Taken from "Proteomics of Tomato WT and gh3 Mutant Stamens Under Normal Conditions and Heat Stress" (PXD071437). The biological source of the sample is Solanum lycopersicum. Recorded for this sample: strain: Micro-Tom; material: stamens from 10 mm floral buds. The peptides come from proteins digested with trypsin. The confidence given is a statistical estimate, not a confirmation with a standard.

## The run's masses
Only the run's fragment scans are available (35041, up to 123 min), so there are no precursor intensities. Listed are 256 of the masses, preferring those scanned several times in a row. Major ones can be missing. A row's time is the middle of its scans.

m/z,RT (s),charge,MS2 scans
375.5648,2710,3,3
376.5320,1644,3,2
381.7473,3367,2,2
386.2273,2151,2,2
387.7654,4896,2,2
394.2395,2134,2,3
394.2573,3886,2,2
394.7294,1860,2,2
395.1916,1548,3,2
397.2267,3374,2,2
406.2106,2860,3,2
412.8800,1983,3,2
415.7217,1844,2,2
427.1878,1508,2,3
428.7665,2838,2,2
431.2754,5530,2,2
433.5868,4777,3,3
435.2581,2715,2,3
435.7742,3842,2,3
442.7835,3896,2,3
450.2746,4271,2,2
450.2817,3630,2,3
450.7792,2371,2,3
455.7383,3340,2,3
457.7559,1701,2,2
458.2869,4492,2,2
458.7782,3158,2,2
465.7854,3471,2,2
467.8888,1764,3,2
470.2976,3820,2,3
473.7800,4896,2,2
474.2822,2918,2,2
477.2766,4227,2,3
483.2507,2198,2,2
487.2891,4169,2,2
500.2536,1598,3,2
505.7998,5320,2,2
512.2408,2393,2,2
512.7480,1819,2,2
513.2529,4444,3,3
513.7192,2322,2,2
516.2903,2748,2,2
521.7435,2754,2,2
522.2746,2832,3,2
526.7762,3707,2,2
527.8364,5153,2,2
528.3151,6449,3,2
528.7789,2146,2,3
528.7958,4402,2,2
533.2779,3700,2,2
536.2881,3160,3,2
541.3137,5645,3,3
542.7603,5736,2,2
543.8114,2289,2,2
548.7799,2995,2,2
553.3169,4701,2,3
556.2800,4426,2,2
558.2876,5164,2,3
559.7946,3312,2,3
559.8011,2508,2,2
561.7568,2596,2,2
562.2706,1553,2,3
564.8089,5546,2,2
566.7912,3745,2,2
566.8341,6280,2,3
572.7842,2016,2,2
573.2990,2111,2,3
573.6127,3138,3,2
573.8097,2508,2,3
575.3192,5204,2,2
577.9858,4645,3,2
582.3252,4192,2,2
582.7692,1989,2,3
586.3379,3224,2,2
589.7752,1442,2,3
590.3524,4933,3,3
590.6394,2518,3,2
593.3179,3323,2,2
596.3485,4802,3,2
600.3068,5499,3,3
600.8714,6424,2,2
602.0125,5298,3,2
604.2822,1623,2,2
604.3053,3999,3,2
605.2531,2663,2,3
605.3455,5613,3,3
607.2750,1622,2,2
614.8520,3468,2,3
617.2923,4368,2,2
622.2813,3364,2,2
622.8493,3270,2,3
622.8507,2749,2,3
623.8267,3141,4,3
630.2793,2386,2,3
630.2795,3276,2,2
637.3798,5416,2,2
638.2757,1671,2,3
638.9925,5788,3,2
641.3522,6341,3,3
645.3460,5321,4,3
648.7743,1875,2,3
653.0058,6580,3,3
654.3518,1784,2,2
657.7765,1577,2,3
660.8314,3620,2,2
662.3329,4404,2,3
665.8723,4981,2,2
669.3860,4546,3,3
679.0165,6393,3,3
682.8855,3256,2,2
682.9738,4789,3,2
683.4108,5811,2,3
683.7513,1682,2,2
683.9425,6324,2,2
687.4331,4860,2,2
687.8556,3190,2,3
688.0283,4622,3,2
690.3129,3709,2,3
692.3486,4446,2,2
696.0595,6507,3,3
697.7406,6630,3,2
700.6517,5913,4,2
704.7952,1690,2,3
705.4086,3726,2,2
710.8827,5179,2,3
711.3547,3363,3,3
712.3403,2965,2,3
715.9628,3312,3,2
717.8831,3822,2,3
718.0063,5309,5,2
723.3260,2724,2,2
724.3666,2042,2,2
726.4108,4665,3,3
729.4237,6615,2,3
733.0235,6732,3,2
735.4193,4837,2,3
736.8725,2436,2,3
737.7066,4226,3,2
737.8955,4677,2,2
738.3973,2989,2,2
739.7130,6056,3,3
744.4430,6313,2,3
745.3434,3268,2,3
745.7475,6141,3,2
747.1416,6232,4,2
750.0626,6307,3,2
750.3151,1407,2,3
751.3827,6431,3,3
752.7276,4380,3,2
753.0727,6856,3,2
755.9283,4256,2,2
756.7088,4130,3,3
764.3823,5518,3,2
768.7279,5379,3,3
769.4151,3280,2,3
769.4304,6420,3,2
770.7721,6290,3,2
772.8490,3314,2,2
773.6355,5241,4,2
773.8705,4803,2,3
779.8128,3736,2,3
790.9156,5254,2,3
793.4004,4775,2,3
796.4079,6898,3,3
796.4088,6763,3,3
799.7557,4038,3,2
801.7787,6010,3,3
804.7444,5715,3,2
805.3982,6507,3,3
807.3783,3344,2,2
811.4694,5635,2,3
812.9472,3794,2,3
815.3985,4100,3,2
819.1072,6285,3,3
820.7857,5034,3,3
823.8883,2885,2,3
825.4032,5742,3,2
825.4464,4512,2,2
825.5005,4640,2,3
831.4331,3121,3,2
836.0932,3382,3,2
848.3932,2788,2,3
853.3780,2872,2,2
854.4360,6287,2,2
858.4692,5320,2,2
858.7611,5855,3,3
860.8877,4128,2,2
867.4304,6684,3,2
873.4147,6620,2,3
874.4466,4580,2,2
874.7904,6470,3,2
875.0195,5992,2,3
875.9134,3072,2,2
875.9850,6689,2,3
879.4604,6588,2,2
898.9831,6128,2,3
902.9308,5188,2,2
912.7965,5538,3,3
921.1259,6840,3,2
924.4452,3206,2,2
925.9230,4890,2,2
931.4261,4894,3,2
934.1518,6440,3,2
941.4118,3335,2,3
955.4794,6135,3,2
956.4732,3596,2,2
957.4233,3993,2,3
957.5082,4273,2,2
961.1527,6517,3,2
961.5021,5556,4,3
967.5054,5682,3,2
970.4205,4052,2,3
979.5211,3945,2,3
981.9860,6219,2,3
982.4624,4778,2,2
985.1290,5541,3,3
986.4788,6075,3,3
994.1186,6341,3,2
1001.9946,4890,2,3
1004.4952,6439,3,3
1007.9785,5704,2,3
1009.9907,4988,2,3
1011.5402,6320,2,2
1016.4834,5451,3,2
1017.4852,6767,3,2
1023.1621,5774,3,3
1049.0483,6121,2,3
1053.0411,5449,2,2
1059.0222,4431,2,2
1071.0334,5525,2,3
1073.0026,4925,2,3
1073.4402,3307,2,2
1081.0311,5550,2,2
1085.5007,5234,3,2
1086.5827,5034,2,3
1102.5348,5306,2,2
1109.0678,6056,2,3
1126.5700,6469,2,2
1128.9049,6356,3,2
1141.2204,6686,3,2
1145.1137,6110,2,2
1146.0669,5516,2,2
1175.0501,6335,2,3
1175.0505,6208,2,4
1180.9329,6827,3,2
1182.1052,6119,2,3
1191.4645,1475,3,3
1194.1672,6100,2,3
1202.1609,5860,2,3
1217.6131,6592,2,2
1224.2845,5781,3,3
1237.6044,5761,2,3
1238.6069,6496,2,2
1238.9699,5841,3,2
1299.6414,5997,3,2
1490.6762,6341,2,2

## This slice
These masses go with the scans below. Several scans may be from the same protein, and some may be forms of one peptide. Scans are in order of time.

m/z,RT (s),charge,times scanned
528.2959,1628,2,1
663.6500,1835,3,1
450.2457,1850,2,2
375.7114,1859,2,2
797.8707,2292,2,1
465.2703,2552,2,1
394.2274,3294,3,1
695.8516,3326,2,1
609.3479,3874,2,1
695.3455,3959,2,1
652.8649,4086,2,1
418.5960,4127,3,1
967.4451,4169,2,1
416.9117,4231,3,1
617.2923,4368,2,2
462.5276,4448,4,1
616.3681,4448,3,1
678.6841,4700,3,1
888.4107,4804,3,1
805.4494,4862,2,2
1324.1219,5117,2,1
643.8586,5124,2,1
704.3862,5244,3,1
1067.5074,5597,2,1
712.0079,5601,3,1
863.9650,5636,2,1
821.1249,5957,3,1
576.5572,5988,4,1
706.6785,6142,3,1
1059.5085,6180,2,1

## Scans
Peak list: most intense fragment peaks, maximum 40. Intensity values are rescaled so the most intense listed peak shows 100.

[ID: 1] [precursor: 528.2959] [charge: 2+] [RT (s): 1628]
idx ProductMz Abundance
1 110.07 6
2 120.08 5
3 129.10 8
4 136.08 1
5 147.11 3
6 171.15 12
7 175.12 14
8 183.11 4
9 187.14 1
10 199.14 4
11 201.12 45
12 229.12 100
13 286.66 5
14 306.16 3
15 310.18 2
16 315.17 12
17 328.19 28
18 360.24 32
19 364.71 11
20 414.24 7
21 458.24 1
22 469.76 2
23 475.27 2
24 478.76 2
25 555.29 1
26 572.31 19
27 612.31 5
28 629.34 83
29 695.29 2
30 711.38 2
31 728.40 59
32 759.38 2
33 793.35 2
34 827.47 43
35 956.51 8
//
Candidates, best first:
1. VEVVGPDGKR [firm]
Assignments: 171.15 int(VV-28); 175.12 y1; 199.14 int(VV); 201.12 a2; 229.12 b2; 286.66 y5^2; 310.18 b3-18; 315.17 y6^2; 328.19 b3; 360.24 y3; 364.71 y7^2; 414.24 y8^2; 458.24 y4-17; 469.76 y9-18^2; 475.27 y4; 478.76 y9^2; 555.29 y5-17; 572.31 y5; 612.31 y6-17; 629.34 y6; 711.38 y7-17; 728.40 y7; 827.47 y8; 956.51 y9

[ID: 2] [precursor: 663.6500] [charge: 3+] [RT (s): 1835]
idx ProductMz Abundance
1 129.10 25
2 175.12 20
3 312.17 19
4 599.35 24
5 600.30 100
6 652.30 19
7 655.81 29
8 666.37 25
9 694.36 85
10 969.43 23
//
Candidates, best first:
1. RLEHSAPTQETSSNFER [good]
Assignments: 175.12 y1; 312.17 b5^2; 666.37 a6; 694.36 b6; 969.43 y8

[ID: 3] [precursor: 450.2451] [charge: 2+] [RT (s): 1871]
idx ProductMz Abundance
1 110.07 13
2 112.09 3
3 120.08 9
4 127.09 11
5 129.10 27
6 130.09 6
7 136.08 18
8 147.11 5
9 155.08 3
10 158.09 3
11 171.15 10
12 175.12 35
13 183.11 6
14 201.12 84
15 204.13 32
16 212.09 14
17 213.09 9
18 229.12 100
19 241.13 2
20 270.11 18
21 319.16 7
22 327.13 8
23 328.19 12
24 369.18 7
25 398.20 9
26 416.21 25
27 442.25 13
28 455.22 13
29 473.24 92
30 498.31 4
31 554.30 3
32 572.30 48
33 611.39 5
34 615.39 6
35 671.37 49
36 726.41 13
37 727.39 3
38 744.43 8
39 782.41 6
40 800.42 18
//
Relative to scan 1, this peptide measures about 156.10 Da lighter. The peaks in common include scan 1's b2 and b3. Shifted by that mass: that scan's y3 to 204.13 (y2 here), y4 to 319.16 (y3 here), y5 to 416.21 (y4 here), y6 to 473.24 (y5 here), y7 to 572.30 (y6 here).
Candidates, best first:
1. VEVVGPDGK [firm]
Assignments: 127.09 int(GP-28); 129.10 y1-18; 130.09 y1-17; 147.11 y1; 155.08 int(GP); 201.12 a2; 204.13 y2; 213.09 int(PD); 229.12 b2; 270.11 int(GPD); 319.16 y3; 327.13 int(GPDG); 328.19 b3; 369.18 int(VGPD); 398.20 y4-18; 416.21 y4; 455.22 y5-18; 473.24 y5; 554.30 y6-18; 572.30 y6; 671.37 y7; 782.41 y8-18; 800.42 y8

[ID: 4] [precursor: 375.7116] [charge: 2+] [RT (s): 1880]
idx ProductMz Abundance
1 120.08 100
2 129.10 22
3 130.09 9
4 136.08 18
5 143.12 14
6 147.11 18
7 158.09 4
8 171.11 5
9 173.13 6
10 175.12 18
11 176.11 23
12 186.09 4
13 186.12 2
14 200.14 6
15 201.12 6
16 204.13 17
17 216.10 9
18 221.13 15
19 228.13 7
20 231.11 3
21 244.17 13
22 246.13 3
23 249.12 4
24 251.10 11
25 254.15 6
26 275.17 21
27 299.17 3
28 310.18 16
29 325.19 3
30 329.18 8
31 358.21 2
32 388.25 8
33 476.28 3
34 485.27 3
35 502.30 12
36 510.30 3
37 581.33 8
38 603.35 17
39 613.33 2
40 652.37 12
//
Candidates, best first:
1. FTNLAGK [firm]
Assignments: 120.08 imm(F); 129.10 y1-18; 130.09 y1-17; 147.11 y1; 186.12 y2-18; 200.14 int(NL-28); 204.13 y2; 216.10 int(TN); 221.13 a2; 228.13 int(NL); 231.11 b2-18; 249.12 b2; 275.17 y3; 299.17 int(NLA); 329.18 int(TNL); 388.25 y4; 485.27 y5-17; 502.30 y5; 603.35 y6

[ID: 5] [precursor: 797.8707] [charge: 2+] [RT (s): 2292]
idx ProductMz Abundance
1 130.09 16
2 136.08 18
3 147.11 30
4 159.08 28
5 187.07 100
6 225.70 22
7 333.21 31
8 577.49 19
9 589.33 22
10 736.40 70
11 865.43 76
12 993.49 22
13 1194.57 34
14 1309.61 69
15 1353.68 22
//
Candidates, best first:
1. GEVDSNQEFQQSVK [firm]
Assignments: 130.09 y1-17; 147.11 y1; 159.08 a2; 187.07 b2; 333.21 y3; 589.33 y5; 736.40 y6; 865.43 y7; 993.49 y8; 1194.57 y10; 1309.61 y11

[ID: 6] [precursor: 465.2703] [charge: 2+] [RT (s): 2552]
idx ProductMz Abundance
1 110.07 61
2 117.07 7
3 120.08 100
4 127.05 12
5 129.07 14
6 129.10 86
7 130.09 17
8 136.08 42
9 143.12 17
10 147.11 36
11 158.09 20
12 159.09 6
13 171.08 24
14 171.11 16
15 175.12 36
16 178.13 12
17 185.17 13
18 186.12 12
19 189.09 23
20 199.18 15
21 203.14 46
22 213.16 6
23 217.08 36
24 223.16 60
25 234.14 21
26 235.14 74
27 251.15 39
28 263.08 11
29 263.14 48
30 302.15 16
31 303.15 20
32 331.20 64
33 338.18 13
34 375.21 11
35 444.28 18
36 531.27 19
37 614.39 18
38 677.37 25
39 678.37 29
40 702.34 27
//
Candidates, best first:
1. TDVAVLPSK [firm]
Assignments: 129.10 y1-18; 130.09 y1-17; 147.11 y1; 189.09 a2; 217.08 b2; 234.14 y2; 331.20 y3; 444.28 y4; 614.39 y6

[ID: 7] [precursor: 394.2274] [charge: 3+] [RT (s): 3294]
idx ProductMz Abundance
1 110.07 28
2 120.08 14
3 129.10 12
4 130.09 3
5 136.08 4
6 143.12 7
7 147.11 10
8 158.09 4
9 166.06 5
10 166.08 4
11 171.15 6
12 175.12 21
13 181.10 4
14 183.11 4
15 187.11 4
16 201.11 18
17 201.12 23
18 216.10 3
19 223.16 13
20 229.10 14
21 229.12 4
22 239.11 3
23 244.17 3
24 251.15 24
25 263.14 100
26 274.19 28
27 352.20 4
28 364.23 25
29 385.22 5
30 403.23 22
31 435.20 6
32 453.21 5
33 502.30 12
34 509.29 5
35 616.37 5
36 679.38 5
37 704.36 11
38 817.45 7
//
Candidates, best first:
1. ILHISDVEVR [firm]
Assignments: 110.07 imm(H); 158.09 y1-17; 175.12 y1; 274.19 y2; 364.23 b3; 385.22 y3-18; 403.23 y3; 453.21 int(HISD); 502.30 y4; 679.38 b6; 704.36 y6; 817.45 y7

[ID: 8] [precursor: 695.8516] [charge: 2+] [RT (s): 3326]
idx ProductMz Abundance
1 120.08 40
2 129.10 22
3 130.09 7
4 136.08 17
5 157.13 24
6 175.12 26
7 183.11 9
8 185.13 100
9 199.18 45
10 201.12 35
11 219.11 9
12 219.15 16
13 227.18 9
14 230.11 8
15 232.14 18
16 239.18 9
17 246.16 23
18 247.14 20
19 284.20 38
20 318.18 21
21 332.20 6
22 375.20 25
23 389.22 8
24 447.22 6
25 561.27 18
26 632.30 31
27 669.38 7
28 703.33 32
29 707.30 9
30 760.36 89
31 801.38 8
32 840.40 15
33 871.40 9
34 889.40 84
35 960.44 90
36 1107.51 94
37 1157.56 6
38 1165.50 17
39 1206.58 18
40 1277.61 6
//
Candidates, best first:
1. IAVFAEGAAADEAR [firm]
Assignments: 120.08 imm(F); 157.13 a2; 175.12 y1; 185.13 b2; 219.11 int(FA); 219.15 int(VF-28); 246.16 y2; 247.14 int(VF); 284.20 b3; 318.18 int(AVF); 375.20 y3; 389.22 int(AVFA); 447.22 int(VFAE); 561.27 y5; 632.30 y6; 703.33 y7; 760.36 y8; 871.40 y9-18; 889.40 y9; 960.44 y10; 1107.51 y11; 1206.58 y12; 1277.61 y13

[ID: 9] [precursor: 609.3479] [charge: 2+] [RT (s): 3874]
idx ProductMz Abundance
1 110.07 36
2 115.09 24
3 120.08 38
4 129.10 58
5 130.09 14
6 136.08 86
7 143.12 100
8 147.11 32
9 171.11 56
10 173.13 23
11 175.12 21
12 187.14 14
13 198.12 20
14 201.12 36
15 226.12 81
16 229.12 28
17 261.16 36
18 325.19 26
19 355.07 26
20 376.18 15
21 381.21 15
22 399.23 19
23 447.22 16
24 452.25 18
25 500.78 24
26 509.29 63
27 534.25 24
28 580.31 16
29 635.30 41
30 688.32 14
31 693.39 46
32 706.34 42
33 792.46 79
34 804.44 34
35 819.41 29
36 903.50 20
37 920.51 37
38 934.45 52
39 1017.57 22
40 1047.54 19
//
Candidates, best first:
1. LSPQVLQASFK [firm]
Assignments: 120.08 imm(F); 129.10 y1-18; 130.09 y1-17; 147.11 y1; 173.13 a2; 201.12 b2; 325.19 int(PQV); 381.21 y3; 452.25 y4; 500.78 y9-17^2; 509.29 y9^2; 580.31 y5; 693.39 y6; 792.46 y7; 903.50 y8-17; 920.51 y8; 1017.57 y9

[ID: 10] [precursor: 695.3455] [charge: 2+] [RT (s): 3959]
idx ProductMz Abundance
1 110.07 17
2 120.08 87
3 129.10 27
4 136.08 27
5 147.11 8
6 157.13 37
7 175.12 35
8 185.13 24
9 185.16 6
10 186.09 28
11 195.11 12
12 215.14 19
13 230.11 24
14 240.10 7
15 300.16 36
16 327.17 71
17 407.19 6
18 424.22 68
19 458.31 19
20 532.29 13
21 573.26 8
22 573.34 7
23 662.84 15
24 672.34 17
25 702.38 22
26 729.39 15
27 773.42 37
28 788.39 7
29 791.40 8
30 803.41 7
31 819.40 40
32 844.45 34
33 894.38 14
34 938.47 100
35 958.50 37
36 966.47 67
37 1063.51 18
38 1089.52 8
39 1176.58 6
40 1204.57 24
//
Candidates, best first:
1. RSAEEVFFPPPN [good]
Assignments: 120.08 imm(F); 230.11 y2; 327.17 y3; 407.19 y4-17; 424.22 y4; 573.26 b5; 672.34 b6; 791.40 a7; 819.40 b7; 938.47 a8; 966.47 b8; 1063.51 b9

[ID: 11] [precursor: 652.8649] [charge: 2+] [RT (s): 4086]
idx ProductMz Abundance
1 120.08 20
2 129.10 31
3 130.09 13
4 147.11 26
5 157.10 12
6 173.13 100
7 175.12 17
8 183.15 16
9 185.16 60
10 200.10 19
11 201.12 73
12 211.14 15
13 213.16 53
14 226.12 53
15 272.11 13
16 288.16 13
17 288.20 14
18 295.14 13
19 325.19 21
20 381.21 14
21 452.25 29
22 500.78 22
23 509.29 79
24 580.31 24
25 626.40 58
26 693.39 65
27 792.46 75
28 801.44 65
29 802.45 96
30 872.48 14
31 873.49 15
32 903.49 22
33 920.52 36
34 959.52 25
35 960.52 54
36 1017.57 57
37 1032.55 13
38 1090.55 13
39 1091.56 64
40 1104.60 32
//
Compared with scan 9, this peptide measures about 87.03 Da heavier. Recurring here: that scan's y3, y4, y5, y6, y7, y8, y9 and y9^2. Shifted by that mass: scan 9's b2 to 288.16 (b3 here).
Candidates, best first:
1. SLSPQVLQASFK [firm]
Assignments: 120.08 imm(F); 129.10 y1-18; 130.09 y1-17; 147.11 y1; 173.13 a2; 185.16 int(VL-28); 200.10 int(QA); 201.12 b2; 213.16 int(VL); 226.12 int(PQ); 288.16 b3; 325.19 int(PQV); 381.21 y3; 452.25 y4; 500.78 y9-17^2; 509.29 y9^2; 580.31 y5; 693.39 y6; 792.46 y7; 903.49 y8-17; 920.52 y8; 1017.57 y9; 1104.60 y10

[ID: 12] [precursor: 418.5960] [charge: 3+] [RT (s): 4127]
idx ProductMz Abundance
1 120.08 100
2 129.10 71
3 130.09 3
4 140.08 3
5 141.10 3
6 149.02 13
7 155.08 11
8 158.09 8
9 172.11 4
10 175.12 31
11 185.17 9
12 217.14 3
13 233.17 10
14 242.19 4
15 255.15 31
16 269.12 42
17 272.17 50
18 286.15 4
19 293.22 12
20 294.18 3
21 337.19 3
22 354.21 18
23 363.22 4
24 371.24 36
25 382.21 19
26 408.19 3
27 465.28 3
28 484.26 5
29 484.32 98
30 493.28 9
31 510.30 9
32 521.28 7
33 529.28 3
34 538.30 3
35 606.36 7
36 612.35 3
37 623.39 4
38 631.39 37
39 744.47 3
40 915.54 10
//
Candidates, best first:
1. LKPGNLFIVPR [firm]
Assignments: 120.08 imm(F); 155.08 int(PG); 158.09 y1-17; 175.12 y1; 242.19 b2; 255.15 y2-17; 269.12 int(PGN); 272.17 y2; 354.21 y3-17; 371.24 y3; 382.21 int(PGNL); 484.32 y4; 493.28 b5-17; 510.30 b5; 529.28 int(PGNLF); 606.36 b6-17; 623.39 b6; 631.39 y5; 744.47 y6; 915.54 y8

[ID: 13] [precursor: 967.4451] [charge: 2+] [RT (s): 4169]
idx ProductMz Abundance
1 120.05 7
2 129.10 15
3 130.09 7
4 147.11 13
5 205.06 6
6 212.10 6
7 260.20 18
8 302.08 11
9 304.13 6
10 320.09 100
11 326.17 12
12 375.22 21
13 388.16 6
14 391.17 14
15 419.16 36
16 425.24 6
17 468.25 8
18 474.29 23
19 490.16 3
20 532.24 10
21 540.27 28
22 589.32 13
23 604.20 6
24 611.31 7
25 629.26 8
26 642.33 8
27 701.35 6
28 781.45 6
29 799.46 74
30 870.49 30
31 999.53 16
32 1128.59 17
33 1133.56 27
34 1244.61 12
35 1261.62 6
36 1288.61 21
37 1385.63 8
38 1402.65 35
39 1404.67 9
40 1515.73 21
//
Candidates, best first:
1. DGM(ox)VLNC(cam)EEAPLDVDIK [firm]
Assignments: 129.10 y1-18; 130.09 y1-17; 147.11 y1; 205.06 int(GM(ox)); 260.20 y2; 302.08 b3-18; 304.13 int(GM(ox)V); 320.09 b3; 375.22 y3; 391.17 a4; 419.16 b4; 425.24 int(PLDV); 468.25 b5-64; 474.29 y4; 490.16 int(C(cam)EEA); 532.24 b5; 540.27 int(PLDVD); 589.32 y5; 629.26 b6-17; 781.45 y7-18; 799.46 y7; 870.49 y8; 999.53 y9; 1128.59 y10; 1288.61 y11; 1385.63 y12-17; 1402.65 y12; 1515.73 y13

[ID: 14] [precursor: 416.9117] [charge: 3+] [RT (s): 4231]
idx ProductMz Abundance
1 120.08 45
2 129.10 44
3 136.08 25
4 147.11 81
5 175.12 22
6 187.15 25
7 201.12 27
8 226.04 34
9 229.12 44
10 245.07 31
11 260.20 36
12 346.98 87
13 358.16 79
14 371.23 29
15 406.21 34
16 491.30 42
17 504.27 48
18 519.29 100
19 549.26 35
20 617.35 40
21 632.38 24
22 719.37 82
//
Candidates, best first:
1. KGYGIILDELK [firm]
Assignments: 129.10 y1-18; 136.08 imm(Y); 147.11 y1; 201.12 int(LD-28); 229.12 int(LD); 245.07 int(DE); 260.20 y2; 358.16 int(LDE); 371.23 y3-18; 406.21 b4; 491.30 a5; 504.27 y4; 519.29 b5; 617.35 y5; 632.38 b6

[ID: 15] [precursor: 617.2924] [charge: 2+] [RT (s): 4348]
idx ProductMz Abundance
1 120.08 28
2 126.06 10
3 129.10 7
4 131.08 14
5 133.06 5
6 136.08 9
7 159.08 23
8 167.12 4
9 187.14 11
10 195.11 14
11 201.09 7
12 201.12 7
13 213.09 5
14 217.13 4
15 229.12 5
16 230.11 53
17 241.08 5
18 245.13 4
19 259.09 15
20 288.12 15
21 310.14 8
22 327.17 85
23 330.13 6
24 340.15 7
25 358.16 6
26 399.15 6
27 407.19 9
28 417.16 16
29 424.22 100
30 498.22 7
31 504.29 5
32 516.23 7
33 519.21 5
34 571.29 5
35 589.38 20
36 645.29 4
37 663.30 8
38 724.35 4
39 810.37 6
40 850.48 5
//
Against scan 10, this peptide measures about 156.11 Da lighter. Shared peaks include that scan's y2, y3 and y4. Moved by the same mass: that scan's b5 to 417.16 (b4 here), b6 to 516.23 (b5 here), b7 to 663.30 (b6 here), b8 to 810.37 (b7 here).
Candidates, best first:
1. SAEEVFFPPPN [firm]
Assignments: 120.08 imm(F); 131.08 a2; 133.06 y1; 159.08 b2; 167.12 int(PP-28); 195.11 int(PP); 201.09 int(AE); 201.12 int(EV-28); 213.09 y2-17; 217.13 int(FP-28); 229.12 int(EV); 230.11 y2; 241.08 int(EE-18); 245.13 int(FP); 259.09 int(EE); 288.12 b3; 310.14 y3-17; 327.17 y3; 330.13 int(AEE); 340.15 int(EEV-18); 358.16 int(EEV); 399.15 b4-18; 407.19 y4-17; 417.16 b4; 424.22 y4; 498.22 b5-18; 516.23 b5; 571.29 y5; 645.29 b6-18; 663.30 b6; 810.37 b7

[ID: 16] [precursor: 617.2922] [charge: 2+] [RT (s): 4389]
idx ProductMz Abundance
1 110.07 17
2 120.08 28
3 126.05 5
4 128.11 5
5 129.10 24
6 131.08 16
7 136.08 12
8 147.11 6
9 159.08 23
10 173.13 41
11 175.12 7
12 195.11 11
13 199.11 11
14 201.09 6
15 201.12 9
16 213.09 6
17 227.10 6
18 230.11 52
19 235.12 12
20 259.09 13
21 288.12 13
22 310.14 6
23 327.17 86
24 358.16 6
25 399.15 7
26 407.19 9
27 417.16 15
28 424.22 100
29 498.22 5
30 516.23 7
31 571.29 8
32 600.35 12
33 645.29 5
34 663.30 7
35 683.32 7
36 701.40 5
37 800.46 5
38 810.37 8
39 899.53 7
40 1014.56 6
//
The same precursor as scan 15. Recurring here: that scan's b4, b5, b6, b7, y2, y3, y4 and y5.
Candidates, best first:
1. SAEEVFFPPPN [firm]
Assignments: 120.08 imm(F); 131.08 a2; 159.08 b2; 195.11 int(PP); 201.09 int(AE); 213.09 y2-17; 230.11 y2; 259.09 int(EE); 288.12 b3; 310.14 y3-17; 327.17 y3; 358.16 int(EEV); 399.15 b4-18; 407.19 y4-17; 417.16 b4; 424.22 y4; 498.22 b5-18; 516.23 b5; 571.29 y5; 645.29 b6-18; 663.30 b6; 810.37 b7

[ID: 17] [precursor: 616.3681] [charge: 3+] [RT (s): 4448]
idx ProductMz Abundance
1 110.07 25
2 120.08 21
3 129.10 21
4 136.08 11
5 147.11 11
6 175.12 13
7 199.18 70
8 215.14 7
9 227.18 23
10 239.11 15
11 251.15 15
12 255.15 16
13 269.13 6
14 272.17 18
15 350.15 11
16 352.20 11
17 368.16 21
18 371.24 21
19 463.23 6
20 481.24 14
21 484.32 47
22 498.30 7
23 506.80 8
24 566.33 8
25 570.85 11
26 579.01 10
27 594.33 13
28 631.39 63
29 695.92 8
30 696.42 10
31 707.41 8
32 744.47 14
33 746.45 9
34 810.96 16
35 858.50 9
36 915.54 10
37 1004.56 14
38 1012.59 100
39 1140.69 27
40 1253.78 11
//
Relative to scan 12, the neutral mass is about 593.32 Da heavier. Shared peaks include scan 12's y1, y2, y3, y4, y5, y6 and y8.
Candidates, best first:
1. ILETHLKPGNLFIVPR [firm]
Assignments: 110.07 imm(H); 120.08 imm(F); 175.12 y1; 199.18 a2; 227.18 b2; 239.11 int(TH); 251.15 int(HL); 255.15 y2-17; 269.13 int(PGN); 272.17 y2; 350.15 int(ETH-18); 352.20 int(THL); 368.16 int(ETH); 371.24 y3; 484.32 y4; 506.80 y9^2; 566.33 a5; 570.85 y10^2; 594.33 b5; 631.39 y5; 695.92 y12^2; 696.42 y12^2 isotope; 707.41 b6; 744.47 y6; 746.45 y13^2; 810.96 y14^2; 858.50 y15-18^2; 915.54 y8; 1012.59 y9; 1140.69 y10; 1253.78 y11

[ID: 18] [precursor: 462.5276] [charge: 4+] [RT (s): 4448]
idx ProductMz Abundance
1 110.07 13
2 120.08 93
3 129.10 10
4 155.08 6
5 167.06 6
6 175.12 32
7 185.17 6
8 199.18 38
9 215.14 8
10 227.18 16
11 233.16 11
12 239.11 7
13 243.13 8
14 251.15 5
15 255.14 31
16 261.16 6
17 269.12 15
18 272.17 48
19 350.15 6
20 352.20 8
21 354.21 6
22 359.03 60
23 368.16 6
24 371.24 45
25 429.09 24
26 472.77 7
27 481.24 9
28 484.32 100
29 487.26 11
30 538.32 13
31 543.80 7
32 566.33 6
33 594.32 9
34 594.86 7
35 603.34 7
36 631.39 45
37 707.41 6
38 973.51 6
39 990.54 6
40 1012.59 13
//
The same neutral mass as scan 17, at another charge and at about the same time. The peaks in common include scan 17's b5, b6, y1, y2, y3, y4, y5 and y9.
Candidates, best first:
1. ILETHLKPGNLFIVPR [firm]
Assignments: 110.07 imm(H); 120.08 imm(F); 155.08 int(PG); 175.12 y1; 199.18 a2; 215.14 int(LE-28); 227.18 b2; 233.16 int(LF-28); 239.11 int(TH); 243.13 int(LE); 251.15 int(HL); 255.14 y2-17; 261.16 int(LF); 269.12 int(PGN); 272.17 y2; 350.15 int(ETH-18); 352.20 int(THL); 368.16 int(ETH); 371.24 y3; 481.24 int(LETH); 484.32 y4; 543.80 b10-17^2; 566.33 a5; 594.32 b5; 631.39 y5; 707.41 b6; 1012.59 y9

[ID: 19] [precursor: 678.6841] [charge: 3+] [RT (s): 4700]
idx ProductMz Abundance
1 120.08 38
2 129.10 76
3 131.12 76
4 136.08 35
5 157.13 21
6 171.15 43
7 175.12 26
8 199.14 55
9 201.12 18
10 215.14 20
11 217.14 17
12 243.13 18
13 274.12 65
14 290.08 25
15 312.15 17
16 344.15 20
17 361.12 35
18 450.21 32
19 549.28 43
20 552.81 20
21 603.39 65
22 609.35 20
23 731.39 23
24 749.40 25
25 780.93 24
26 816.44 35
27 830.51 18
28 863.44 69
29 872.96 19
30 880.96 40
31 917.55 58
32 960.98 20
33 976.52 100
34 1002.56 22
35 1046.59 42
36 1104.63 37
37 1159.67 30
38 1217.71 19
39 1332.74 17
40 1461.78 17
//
Candidates, best first:
1. LC(cam)EAVEDLKLNSLVMGSR [firm]
Assignments: 175.12 y1; 201.12 int(SL); 274.12 b2; 290.08 int(C(cam)E); 344.15 int(VED); 361.12 int(C(cam)EA); 450.21 y4; 549.28 y5; 552.81 y10^2; 609.35 y11^2; 731.39 y13^2; 749.40 y7; 780.93 y14^2; 816.44 y15^2; 863.44 y8; 880.96 y16^2; 960.98 y17^2; 976.52 y9; 1104.63 y10; 1217.71 y11; 1332.74 y12; 1461.78 y13
Another precursor seems to contribute: VVIESGAVPIFVK/2 at m/z 679.41, with 199.14 b2; 603.39 y5; 917.55 y9; 1046.59 y10; 1159.67 y11

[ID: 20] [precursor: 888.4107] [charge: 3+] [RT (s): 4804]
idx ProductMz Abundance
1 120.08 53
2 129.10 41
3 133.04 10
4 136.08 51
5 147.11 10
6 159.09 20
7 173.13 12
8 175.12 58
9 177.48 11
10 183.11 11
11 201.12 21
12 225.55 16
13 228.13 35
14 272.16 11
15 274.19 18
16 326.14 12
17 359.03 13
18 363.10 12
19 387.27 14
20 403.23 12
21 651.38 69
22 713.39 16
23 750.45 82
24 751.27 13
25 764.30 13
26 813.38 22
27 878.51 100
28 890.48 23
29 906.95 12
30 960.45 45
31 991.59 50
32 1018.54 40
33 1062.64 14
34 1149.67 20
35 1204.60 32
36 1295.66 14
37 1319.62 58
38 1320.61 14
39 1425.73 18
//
Candidates, best first:
1. LNASAM(ox)C(cam)SPGFSC(cam)DSALQVTYIVR [firm]
Assignments: 120.08 imm(F); 133.04 imm(C(cam)); 136.08 imm(Y); 175.12 y1; 228.13 b2; 274.19 y2; 363.10 int(SC(cam)D); 387.27 y3; 651.38 y5; 750.45 y6; 764.30 b7; 878.51 y7; 906.95 y16^2; 991.59 y8; 1062.64 y9; 1149.67 y10
Another precursor seems to contribute: SIAWDGEGATC(cam)LIEVR/2 at m/z 888.93, with 201.12 b2; 272.16 b3; 403.23 y3; 890.48 y7; 1018.54 y9; 1204.60 y11; 1319.62 y12

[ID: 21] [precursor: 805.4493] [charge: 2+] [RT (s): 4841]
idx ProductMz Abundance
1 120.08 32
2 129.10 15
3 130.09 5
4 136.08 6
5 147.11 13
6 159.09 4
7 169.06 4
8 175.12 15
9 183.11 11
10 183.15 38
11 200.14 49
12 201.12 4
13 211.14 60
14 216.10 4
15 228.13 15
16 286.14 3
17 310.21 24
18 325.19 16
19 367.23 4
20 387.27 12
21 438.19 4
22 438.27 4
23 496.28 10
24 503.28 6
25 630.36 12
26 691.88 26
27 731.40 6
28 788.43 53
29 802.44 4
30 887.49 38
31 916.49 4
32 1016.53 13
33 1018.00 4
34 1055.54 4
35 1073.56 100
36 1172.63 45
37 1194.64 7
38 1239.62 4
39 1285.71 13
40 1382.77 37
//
Candidates, best first:
1. NLPLVGEVGTGADLVR [firm]
Assignments: 175.12 y1; 183.15 int(LP-28); 200.14 a2; 211.14 int(LP); 216.10 int(GTG); 228.13 b2; 286.14 int(VGE); 310.21 int(PLV); 325.19 b3; 367.23 int(PLVG); 387.27 y3; 438.27 b4; 496.28 int(PLVGE); 630.36 y6; 691.88 y14^2; 731.40 y7; 788.43 y8; 887.49 y9; 1016.53 y10; 1055.54 y11-18; 1073.56 y11; 1172.63 y12; 1285.71 y13; 1382.77 y14

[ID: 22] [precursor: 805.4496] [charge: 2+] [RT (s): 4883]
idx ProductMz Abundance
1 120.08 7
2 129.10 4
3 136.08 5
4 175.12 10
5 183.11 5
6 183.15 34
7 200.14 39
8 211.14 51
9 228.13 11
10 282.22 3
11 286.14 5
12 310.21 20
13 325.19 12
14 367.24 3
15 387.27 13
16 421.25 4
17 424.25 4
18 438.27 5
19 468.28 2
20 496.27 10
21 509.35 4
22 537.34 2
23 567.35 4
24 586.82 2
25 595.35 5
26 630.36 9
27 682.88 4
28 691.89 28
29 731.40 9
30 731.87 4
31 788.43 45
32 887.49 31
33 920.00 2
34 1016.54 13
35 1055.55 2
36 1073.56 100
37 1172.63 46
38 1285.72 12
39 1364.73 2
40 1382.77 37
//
The same precursor as scan 21. Recurring here: that scan's y8, y9, y10, y11, y12, y13, y14 and y14^2.
Candidates, best first:
1. NLPLVGEVGTGADLVR [firm]
Assignments: 175.12 y1; 183.15 int(LP-28); 200.14 a2; 211.14 int(LP); 228.13 b2; 286.14 int(VGE); 310.21 int(PLV); 325.19 b3; 367.24 int(PLVG); 387.27 y3; 421.25 b4-17; 438.27 b4; 496.27 int(PLVGE); 509.35 a5; 537.34 b5; 586.82 y12^2; 595.35 int(PLVGEV); 630.36 y6; 682.88 y14-18^2; 691.89 y14^2; 731.40 y7; 788.43 y8; 887.49 y9; 1016.54 y10; 1055.55 y11-18; 1073.56 y11; 1172.63 y12; 1285.72 y13; 1382.77 y14

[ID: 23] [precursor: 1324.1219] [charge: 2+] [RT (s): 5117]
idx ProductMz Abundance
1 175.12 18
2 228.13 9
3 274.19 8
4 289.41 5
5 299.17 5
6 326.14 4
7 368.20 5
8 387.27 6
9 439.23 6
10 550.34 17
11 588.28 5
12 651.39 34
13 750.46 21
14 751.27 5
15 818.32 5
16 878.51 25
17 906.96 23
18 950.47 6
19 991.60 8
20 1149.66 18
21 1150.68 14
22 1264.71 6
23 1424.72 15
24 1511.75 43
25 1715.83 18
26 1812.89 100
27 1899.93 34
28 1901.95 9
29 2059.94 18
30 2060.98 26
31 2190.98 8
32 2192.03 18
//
Against scan 20, the neutral mass is about 15.98 Da lighter. The peaks in common include scan 20's y2, y3, y5, y6, y7, y8, y10 and y16^2.
Candidates, best first:
1. LNASAMC(cam)SPGFSC(cam)DSALQVTYIVR [firm]
Assignments: 175.12 y1; 228.13 b2; 274.19 y2; 299.17 b3; 368.20 b4-18; 387.27 y3; 439.23 b5-18; 550.34 y4; 588.28 b6; 651.39 y5; 750.46 y6; 818.32 b8-17; 878.51 y7; 906.96 y16^2; 950.47 y17^2; 991.60 y8; 1149.66 y10; 1264.71 y11; 1424.72 y12; 1511.75 y13; 1715.83 y15; 1812.89 y16; 1899.93 y17; 2059.94 y18; 2190.98 y19

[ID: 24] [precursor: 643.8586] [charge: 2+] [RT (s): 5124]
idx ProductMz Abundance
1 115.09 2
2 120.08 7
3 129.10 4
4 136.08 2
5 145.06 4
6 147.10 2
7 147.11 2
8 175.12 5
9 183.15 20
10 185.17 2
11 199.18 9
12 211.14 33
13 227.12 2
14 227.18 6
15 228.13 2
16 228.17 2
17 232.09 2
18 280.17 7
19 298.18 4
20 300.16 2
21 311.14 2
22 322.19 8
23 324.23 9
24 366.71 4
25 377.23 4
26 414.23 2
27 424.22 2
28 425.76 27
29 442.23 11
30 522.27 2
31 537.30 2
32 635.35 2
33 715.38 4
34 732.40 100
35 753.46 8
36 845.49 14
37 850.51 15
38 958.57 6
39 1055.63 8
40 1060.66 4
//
Candidates, best first:
1. SGSPLIPLAEFR [firm]
Assignments: 120.08 imm(F); 145.06 b2; 175.12 y1; 183.15 int(PL-28); 199.18 int(LI-28); 211.14 int(PL); 227.18 int(LI); 232.09 b3; 280.17 int(SPL-18); 298.18 int(SPL); 311.14 b4-18; 322.19 y2; 324.23 int(PLI); 366.71 y6^2; 414.23 a5; 424.22 b5-18; 442.23 b5; 522.27 y4; 537.30 b6-18; 635.35 y5; 715.38 y6-17; 732.40 y6; 845.49 y7; 958.57 y8; 1055.63 y9

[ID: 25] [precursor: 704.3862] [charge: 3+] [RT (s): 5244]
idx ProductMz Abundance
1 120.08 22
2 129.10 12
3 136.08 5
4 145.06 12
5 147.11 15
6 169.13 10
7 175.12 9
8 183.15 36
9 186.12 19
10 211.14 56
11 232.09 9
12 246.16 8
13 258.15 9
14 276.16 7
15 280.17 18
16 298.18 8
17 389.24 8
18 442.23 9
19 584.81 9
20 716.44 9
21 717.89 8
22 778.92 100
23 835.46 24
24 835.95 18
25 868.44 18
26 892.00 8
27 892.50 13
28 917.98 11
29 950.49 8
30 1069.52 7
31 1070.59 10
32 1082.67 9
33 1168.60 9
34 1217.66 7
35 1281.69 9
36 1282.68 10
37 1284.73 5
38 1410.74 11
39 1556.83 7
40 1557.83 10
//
Compared with scan 24, this peptide measures about 824.43 Da heavier. The peaks in common include that scan's b2, b3 and b5. Shifted by that mass, divided by the ion's charge: scan 24's y6 to 1556.83 (y13 here), y6^2 to 778.92 (y13^2 here).
Candidates, best first:
1. SGSPLIPLAEFREPEVLEK [good]
Assignments: 120.08 imm(F); 129.10 y1-18; 145.06 b2; 147.11 y1; 232.09 b3; 258.15 y2-18; 276.16 y2; 280.17 int(SPL-18); 298.18 int(SPL); 389.24 y3; 442.23 b5; 778.92 y13^2; 835.46 y14^2; 892.00 y15^2; 892.50 y15^2 isotope; 1556.83 y13; 1557.83 y13 isotope

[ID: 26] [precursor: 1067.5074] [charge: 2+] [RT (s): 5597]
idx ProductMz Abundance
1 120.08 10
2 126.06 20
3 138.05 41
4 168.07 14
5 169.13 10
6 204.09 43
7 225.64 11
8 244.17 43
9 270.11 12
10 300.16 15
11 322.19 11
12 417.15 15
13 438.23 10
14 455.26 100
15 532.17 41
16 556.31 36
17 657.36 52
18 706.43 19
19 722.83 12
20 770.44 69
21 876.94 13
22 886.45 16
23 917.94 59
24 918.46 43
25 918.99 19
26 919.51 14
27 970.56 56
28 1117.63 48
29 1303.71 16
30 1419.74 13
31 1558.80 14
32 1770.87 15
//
Candidates, best first:
1. IADPDGM(ox)DWFSIITTPNPK [firm]
Assignments: 120.08 imm(F); 244.17 y2; 270.11 int(PDG); 300.16 b3; 438.23 y4-17; 455.26 y4; 532.17 int(PDGM(ox)D); 556.31 y5; 657.36 y6; 770.44 y7; 917.94 y16^2; 970.56 y9; 1117.63 y10; 1303.71 y11; 1558.80 y14-64; 1770.87 y16-64

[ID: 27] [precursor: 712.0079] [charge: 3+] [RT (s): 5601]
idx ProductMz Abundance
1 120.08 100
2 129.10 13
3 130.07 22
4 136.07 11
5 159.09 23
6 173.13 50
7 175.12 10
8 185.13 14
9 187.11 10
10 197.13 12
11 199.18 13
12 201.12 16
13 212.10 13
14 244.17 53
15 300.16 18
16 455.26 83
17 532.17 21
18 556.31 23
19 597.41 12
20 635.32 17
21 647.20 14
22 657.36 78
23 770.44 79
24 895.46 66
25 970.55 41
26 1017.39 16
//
Same neutral mass as scan 26, at another charge and at about the same time. Recurring here: scan 26's b3, y2, y4, y5, y6, y7 and y9.
Candidates, best first:
1. IADPDGM(ox)DWFSIITTPNPK [firm]
Assignments: 120.08 imm(F); 129.10 y1-18; 159.09 imm(W); 173.13 int(SI-28); 185.13 b2; 201.12 int(SI); 212.10 int(PN); 244.17 y2; 300.16 b3; 455.26 y4; 532.17 int(PDGM(ox)D); 556.31 y5; 657.36 y6; 770.44 y7; 970.55 y9; 1017.39 b9

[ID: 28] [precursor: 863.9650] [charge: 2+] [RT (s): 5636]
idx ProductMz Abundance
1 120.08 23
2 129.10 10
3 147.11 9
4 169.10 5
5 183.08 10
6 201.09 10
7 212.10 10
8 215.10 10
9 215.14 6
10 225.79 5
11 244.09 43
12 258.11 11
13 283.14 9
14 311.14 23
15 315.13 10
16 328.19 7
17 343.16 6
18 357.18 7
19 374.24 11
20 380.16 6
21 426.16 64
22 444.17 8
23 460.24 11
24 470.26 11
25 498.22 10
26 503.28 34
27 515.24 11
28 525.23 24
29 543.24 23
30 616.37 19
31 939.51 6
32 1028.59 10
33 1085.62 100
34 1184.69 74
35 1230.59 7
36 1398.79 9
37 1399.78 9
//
Candidates, best first:
1. EAGADVVGGLELIENIK [firm]
Assignments: 129.10 y1-18; 147.11 y1; 183.08 b2-18; 201.09 b2; 215.10 int(DV); 244.09 int(EN); 258.11 b3; 311.14 b4-18; 315.13 int(AGAD); 343.16 int(GADV); 357.18 int(IEN); 374.24 y3; 426.16 b5-18; 444.17 b5; 470.26 int(LIEN); 503.28 y4; 515.24 a6; 525.23 b6-18; 543.24 b6; 616.37 y5; 1028.59 y9; 1085.62 y10; 1184.69 y11; 1398.79 y13

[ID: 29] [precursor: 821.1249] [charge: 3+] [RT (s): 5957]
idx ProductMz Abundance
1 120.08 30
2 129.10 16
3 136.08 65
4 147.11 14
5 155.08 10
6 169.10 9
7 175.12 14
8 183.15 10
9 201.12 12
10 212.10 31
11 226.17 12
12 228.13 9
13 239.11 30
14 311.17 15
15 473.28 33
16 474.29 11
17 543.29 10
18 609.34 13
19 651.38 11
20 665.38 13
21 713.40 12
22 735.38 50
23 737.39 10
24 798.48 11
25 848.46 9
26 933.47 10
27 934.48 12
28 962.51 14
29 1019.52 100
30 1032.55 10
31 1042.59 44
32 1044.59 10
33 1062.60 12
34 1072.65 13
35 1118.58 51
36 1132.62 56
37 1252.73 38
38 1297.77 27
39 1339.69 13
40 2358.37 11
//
Candidates, best first: no peptide assigned

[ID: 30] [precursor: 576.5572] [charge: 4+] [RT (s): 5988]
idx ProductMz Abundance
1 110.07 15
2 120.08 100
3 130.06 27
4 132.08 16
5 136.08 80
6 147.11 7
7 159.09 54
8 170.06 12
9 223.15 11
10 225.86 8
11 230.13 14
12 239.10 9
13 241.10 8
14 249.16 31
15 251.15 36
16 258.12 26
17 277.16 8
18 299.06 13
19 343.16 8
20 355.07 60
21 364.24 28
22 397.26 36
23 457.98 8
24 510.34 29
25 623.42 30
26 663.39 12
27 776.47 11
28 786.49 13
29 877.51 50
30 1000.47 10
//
Candidates, best first:
1. WAIDNLADKDDIFYIIHIK [good]
Assignments: 110.07 imm(H); 120.08 imm(F); 136.08 imm(Y); 147.11 y1; 159.09 imm(W); 223.15 int(IH-28); 230.13 a2; 249.16 int(YI-28); 251.15 int(IH); 258.12 b2; 277.16 int(YI); 343.16 int(IDN); 364.24 int(IIH); 397.26 y3; 510.34 y4; 623.42 y5; 786.49 y6

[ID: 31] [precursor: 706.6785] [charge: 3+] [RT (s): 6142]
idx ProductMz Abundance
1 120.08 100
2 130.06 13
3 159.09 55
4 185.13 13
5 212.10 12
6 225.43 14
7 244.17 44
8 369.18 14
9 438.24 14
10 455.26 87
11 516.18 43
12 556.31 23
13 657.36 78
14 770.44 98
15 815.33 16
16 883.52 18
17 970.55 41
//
Compared with scan 26, this peptide measures about 15.99 Da lighter. Recurring here: scan 26's y2, y4, y5, y6, y7 and y9.
Candidates, best first:
1. IADPDGMDWFSIITTPNPK [firm]
Assignments: 120.08 imm(F); 159.09 imm(W); 185.13 b2; 212.10 int(PN); 244.17 y2; 438.24 y4-17; 455.26 y4; 516.18 int(PDGMD); 556.31 y5; 657.36 y6; 770.44 y7; 883.52 y8; 970.55 y9

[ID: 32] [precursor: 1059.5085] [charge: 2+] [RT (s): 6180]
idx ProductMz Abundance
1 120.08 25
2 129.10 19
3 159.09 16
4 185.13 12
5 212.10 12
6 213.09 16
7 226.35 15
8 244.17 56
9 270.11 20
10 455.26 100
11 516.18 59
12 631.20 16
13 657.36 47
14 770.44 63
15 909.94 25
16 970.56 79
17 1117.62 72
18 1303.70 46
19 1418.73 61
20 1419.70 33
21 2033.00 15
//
The same neutral mass as scan 31, at another charge. The peaks in common include scan 31's b2, y2, y4, y6, y7 and y9.
Candidates, best first:
1. IADPDGMDWFSIITTPNPK [good]
Assignments: 120.08 imm(F); 129.10 y1-18; 159.09 imm(W); 185.13 b2; 212.10 int(PN); 213.09 int(DP); 244.17 y2; 270.11 int(PDG); 455.26 y4; 516.18 int(PDGMD); 657.36 y6; 770.44 y7; 909.94 y16^2; 970.56 y9; 1117.62 y10; 1303.70 y11; 1418.73 y12

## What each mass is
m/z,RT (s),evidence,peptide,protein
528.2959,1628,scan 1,VEVVGPDGKR,Cupin type-1 domain-containing protein (A0A3Q7JQU3)
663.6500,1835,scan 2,RLEHSAPTQETSSNFER,Tim44-like domain-containing protein (A0A3Q7EMK5)
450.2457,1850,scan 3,VEVVGPDGK,Cupin type-1 domain-containing protein (A0A3Q7JQU3)
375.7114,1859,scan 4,FTNLAGK,Cupin type-1 domain-containing protein (A0A3Q7JQU3)
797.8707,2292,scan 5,GEVDSNQEFQQSVK,Tim44-like domain-containing protein (A0A3Q7EMK5)
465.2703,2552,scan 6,TDVAVLPSK,Tim44-like domain-containing protein (A0A3Q7EMK5)
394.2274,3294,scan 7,ILHISDVEVR,Tim44-like domain-containing protein (A0A3Q7EMK5)
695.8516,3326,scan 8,IAVFAEGAAADEAR,CL1 (A0A3Q7J4F8)
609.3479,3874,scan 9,LSPQVLQASFK,Cupin type-1 domain-containing protein (A0A3Q7JQU3)
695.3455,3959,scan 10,RSAEEVFFPPPN,Cupin type-1 domain-containing protein (A0A3Q7JQU3)
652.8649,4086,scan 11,SLSPQVLQASFK,Cupin type-1 domain-containing protein (A0A3Q7JQU3)
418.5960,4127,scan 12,LKPGNLFIVPR,Cupin type-1 domain-containing protein (A0A3Q7JQU3)
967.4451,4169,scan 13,DGM(ox)VLNC(cam)EEAPLDVDIK,Cupin type-1 domain-containing protein (A0A3Q7JQU3)
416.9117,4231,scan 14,KGYGIILDELK,Tim44-like domain-containing protein (A0A3Q7EMK5)
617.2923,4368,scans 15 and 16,SAEEVFFPPPN,Cupin type-1 domain-containing protein (A0A3Q7JQU3)
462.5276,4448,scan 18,ILETHLKPGNLFIVPR,Cupin type-1 domain-containing protein (A0A3Q7JQU3)
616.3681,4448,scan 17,ILETHLKPGNLFIVPR,Cupin type-1 domain-containing protein (A0A3Q7JQU3)
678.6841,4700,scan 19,LC(cam)EAVEDLKLNSLVMGSR,UspA domain-containing protein (A0A3Q7I0B5)
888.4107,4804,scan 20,LNASAM(ox)C(cam)SPGFSC(cam)DSALQVTYIVR,Cupin type-1 domain-containing protein (A0A3Q7JQU3)
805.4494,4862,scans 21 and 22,NLPLVGEVGTGADLVR,Cupin type-1 domain-containing protein (A0A3Q7JQU3)
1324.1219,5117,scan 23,LNASAMC(cam)SPGFSC(cam)DSALQVTYIVR,Cupin type-1 domain-containing protein (A0A3Q7JQU3)
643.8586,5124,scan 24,SGSPLIPLAEFR,UspA domain-containing protein (A0A3Q7I0B5)
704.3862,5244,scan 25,SGSPLIPLAEFREPEVLEK,UspA domain-containing protein (A0A3Q7I0B5)
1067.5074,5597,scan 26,IADPDGM(ox)DWFSIITTPNPK,Cupin type-1 domain-containing protein (A0A3Q7JQU3)
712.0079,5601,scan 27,IADPDGM(ox)DWFSIITTPNPK,Cupin type-1 domain-containing protein (A0A3Q7JQU3)
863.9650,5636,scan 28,EAGADVVGGLELIENIK,CL1 (A0A3Q7J4F8)
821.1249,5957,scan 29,unlabelled,-
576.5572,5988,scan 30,WAIDNLADKDDIFYIIHIK,UspA domain-containing protein (A0A3Q7I0B5)
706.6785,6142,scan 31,IADPDGMDWFSIITTPNPK,Cupin type-1 domain-containing protein (A0A3Q7JQU3)
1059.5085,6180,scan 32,IADPDGMDWFSIITTPNPK,Cupin type-1 domain-containing protein (A0A3Q7JQU3)

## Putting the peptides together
- Scans 1, 3, 4, 9, 10, 11, 12, 13, 15, 16, 17, 18, 20, 21, 22, 23, 26, 27, 31 and 32: 13 peptides of Cupin type-1 domain-containing protein (LOC101264181, A0A3Q7JQU3). These scans cover residues 186-202, 214-253, 258-283, 290-315, 321-332 and 345-356 of its 356 residues.
- Scans 2, 5, 6, 7 and 14: 5 peptides of Tim44-like domain-containing protein (LOC101251332, A0A3Q7EMK5). These scans cover residues 62-75, 223-233, 241-257, 261-269 and 411-420 of its 498 residues.
- Scans 8 and 28: 2 peptides of CL1 (A0A3Q7J4F8). These scans cover residues 550-580 of its 721 residues.
- Scans 19, 24, 25 and 30: 4 peptides of UspA domain-containing protein (A0A3Q7I0B5). These scans cover residues 65-83, 98-116 and 153-170 of its 223 residues.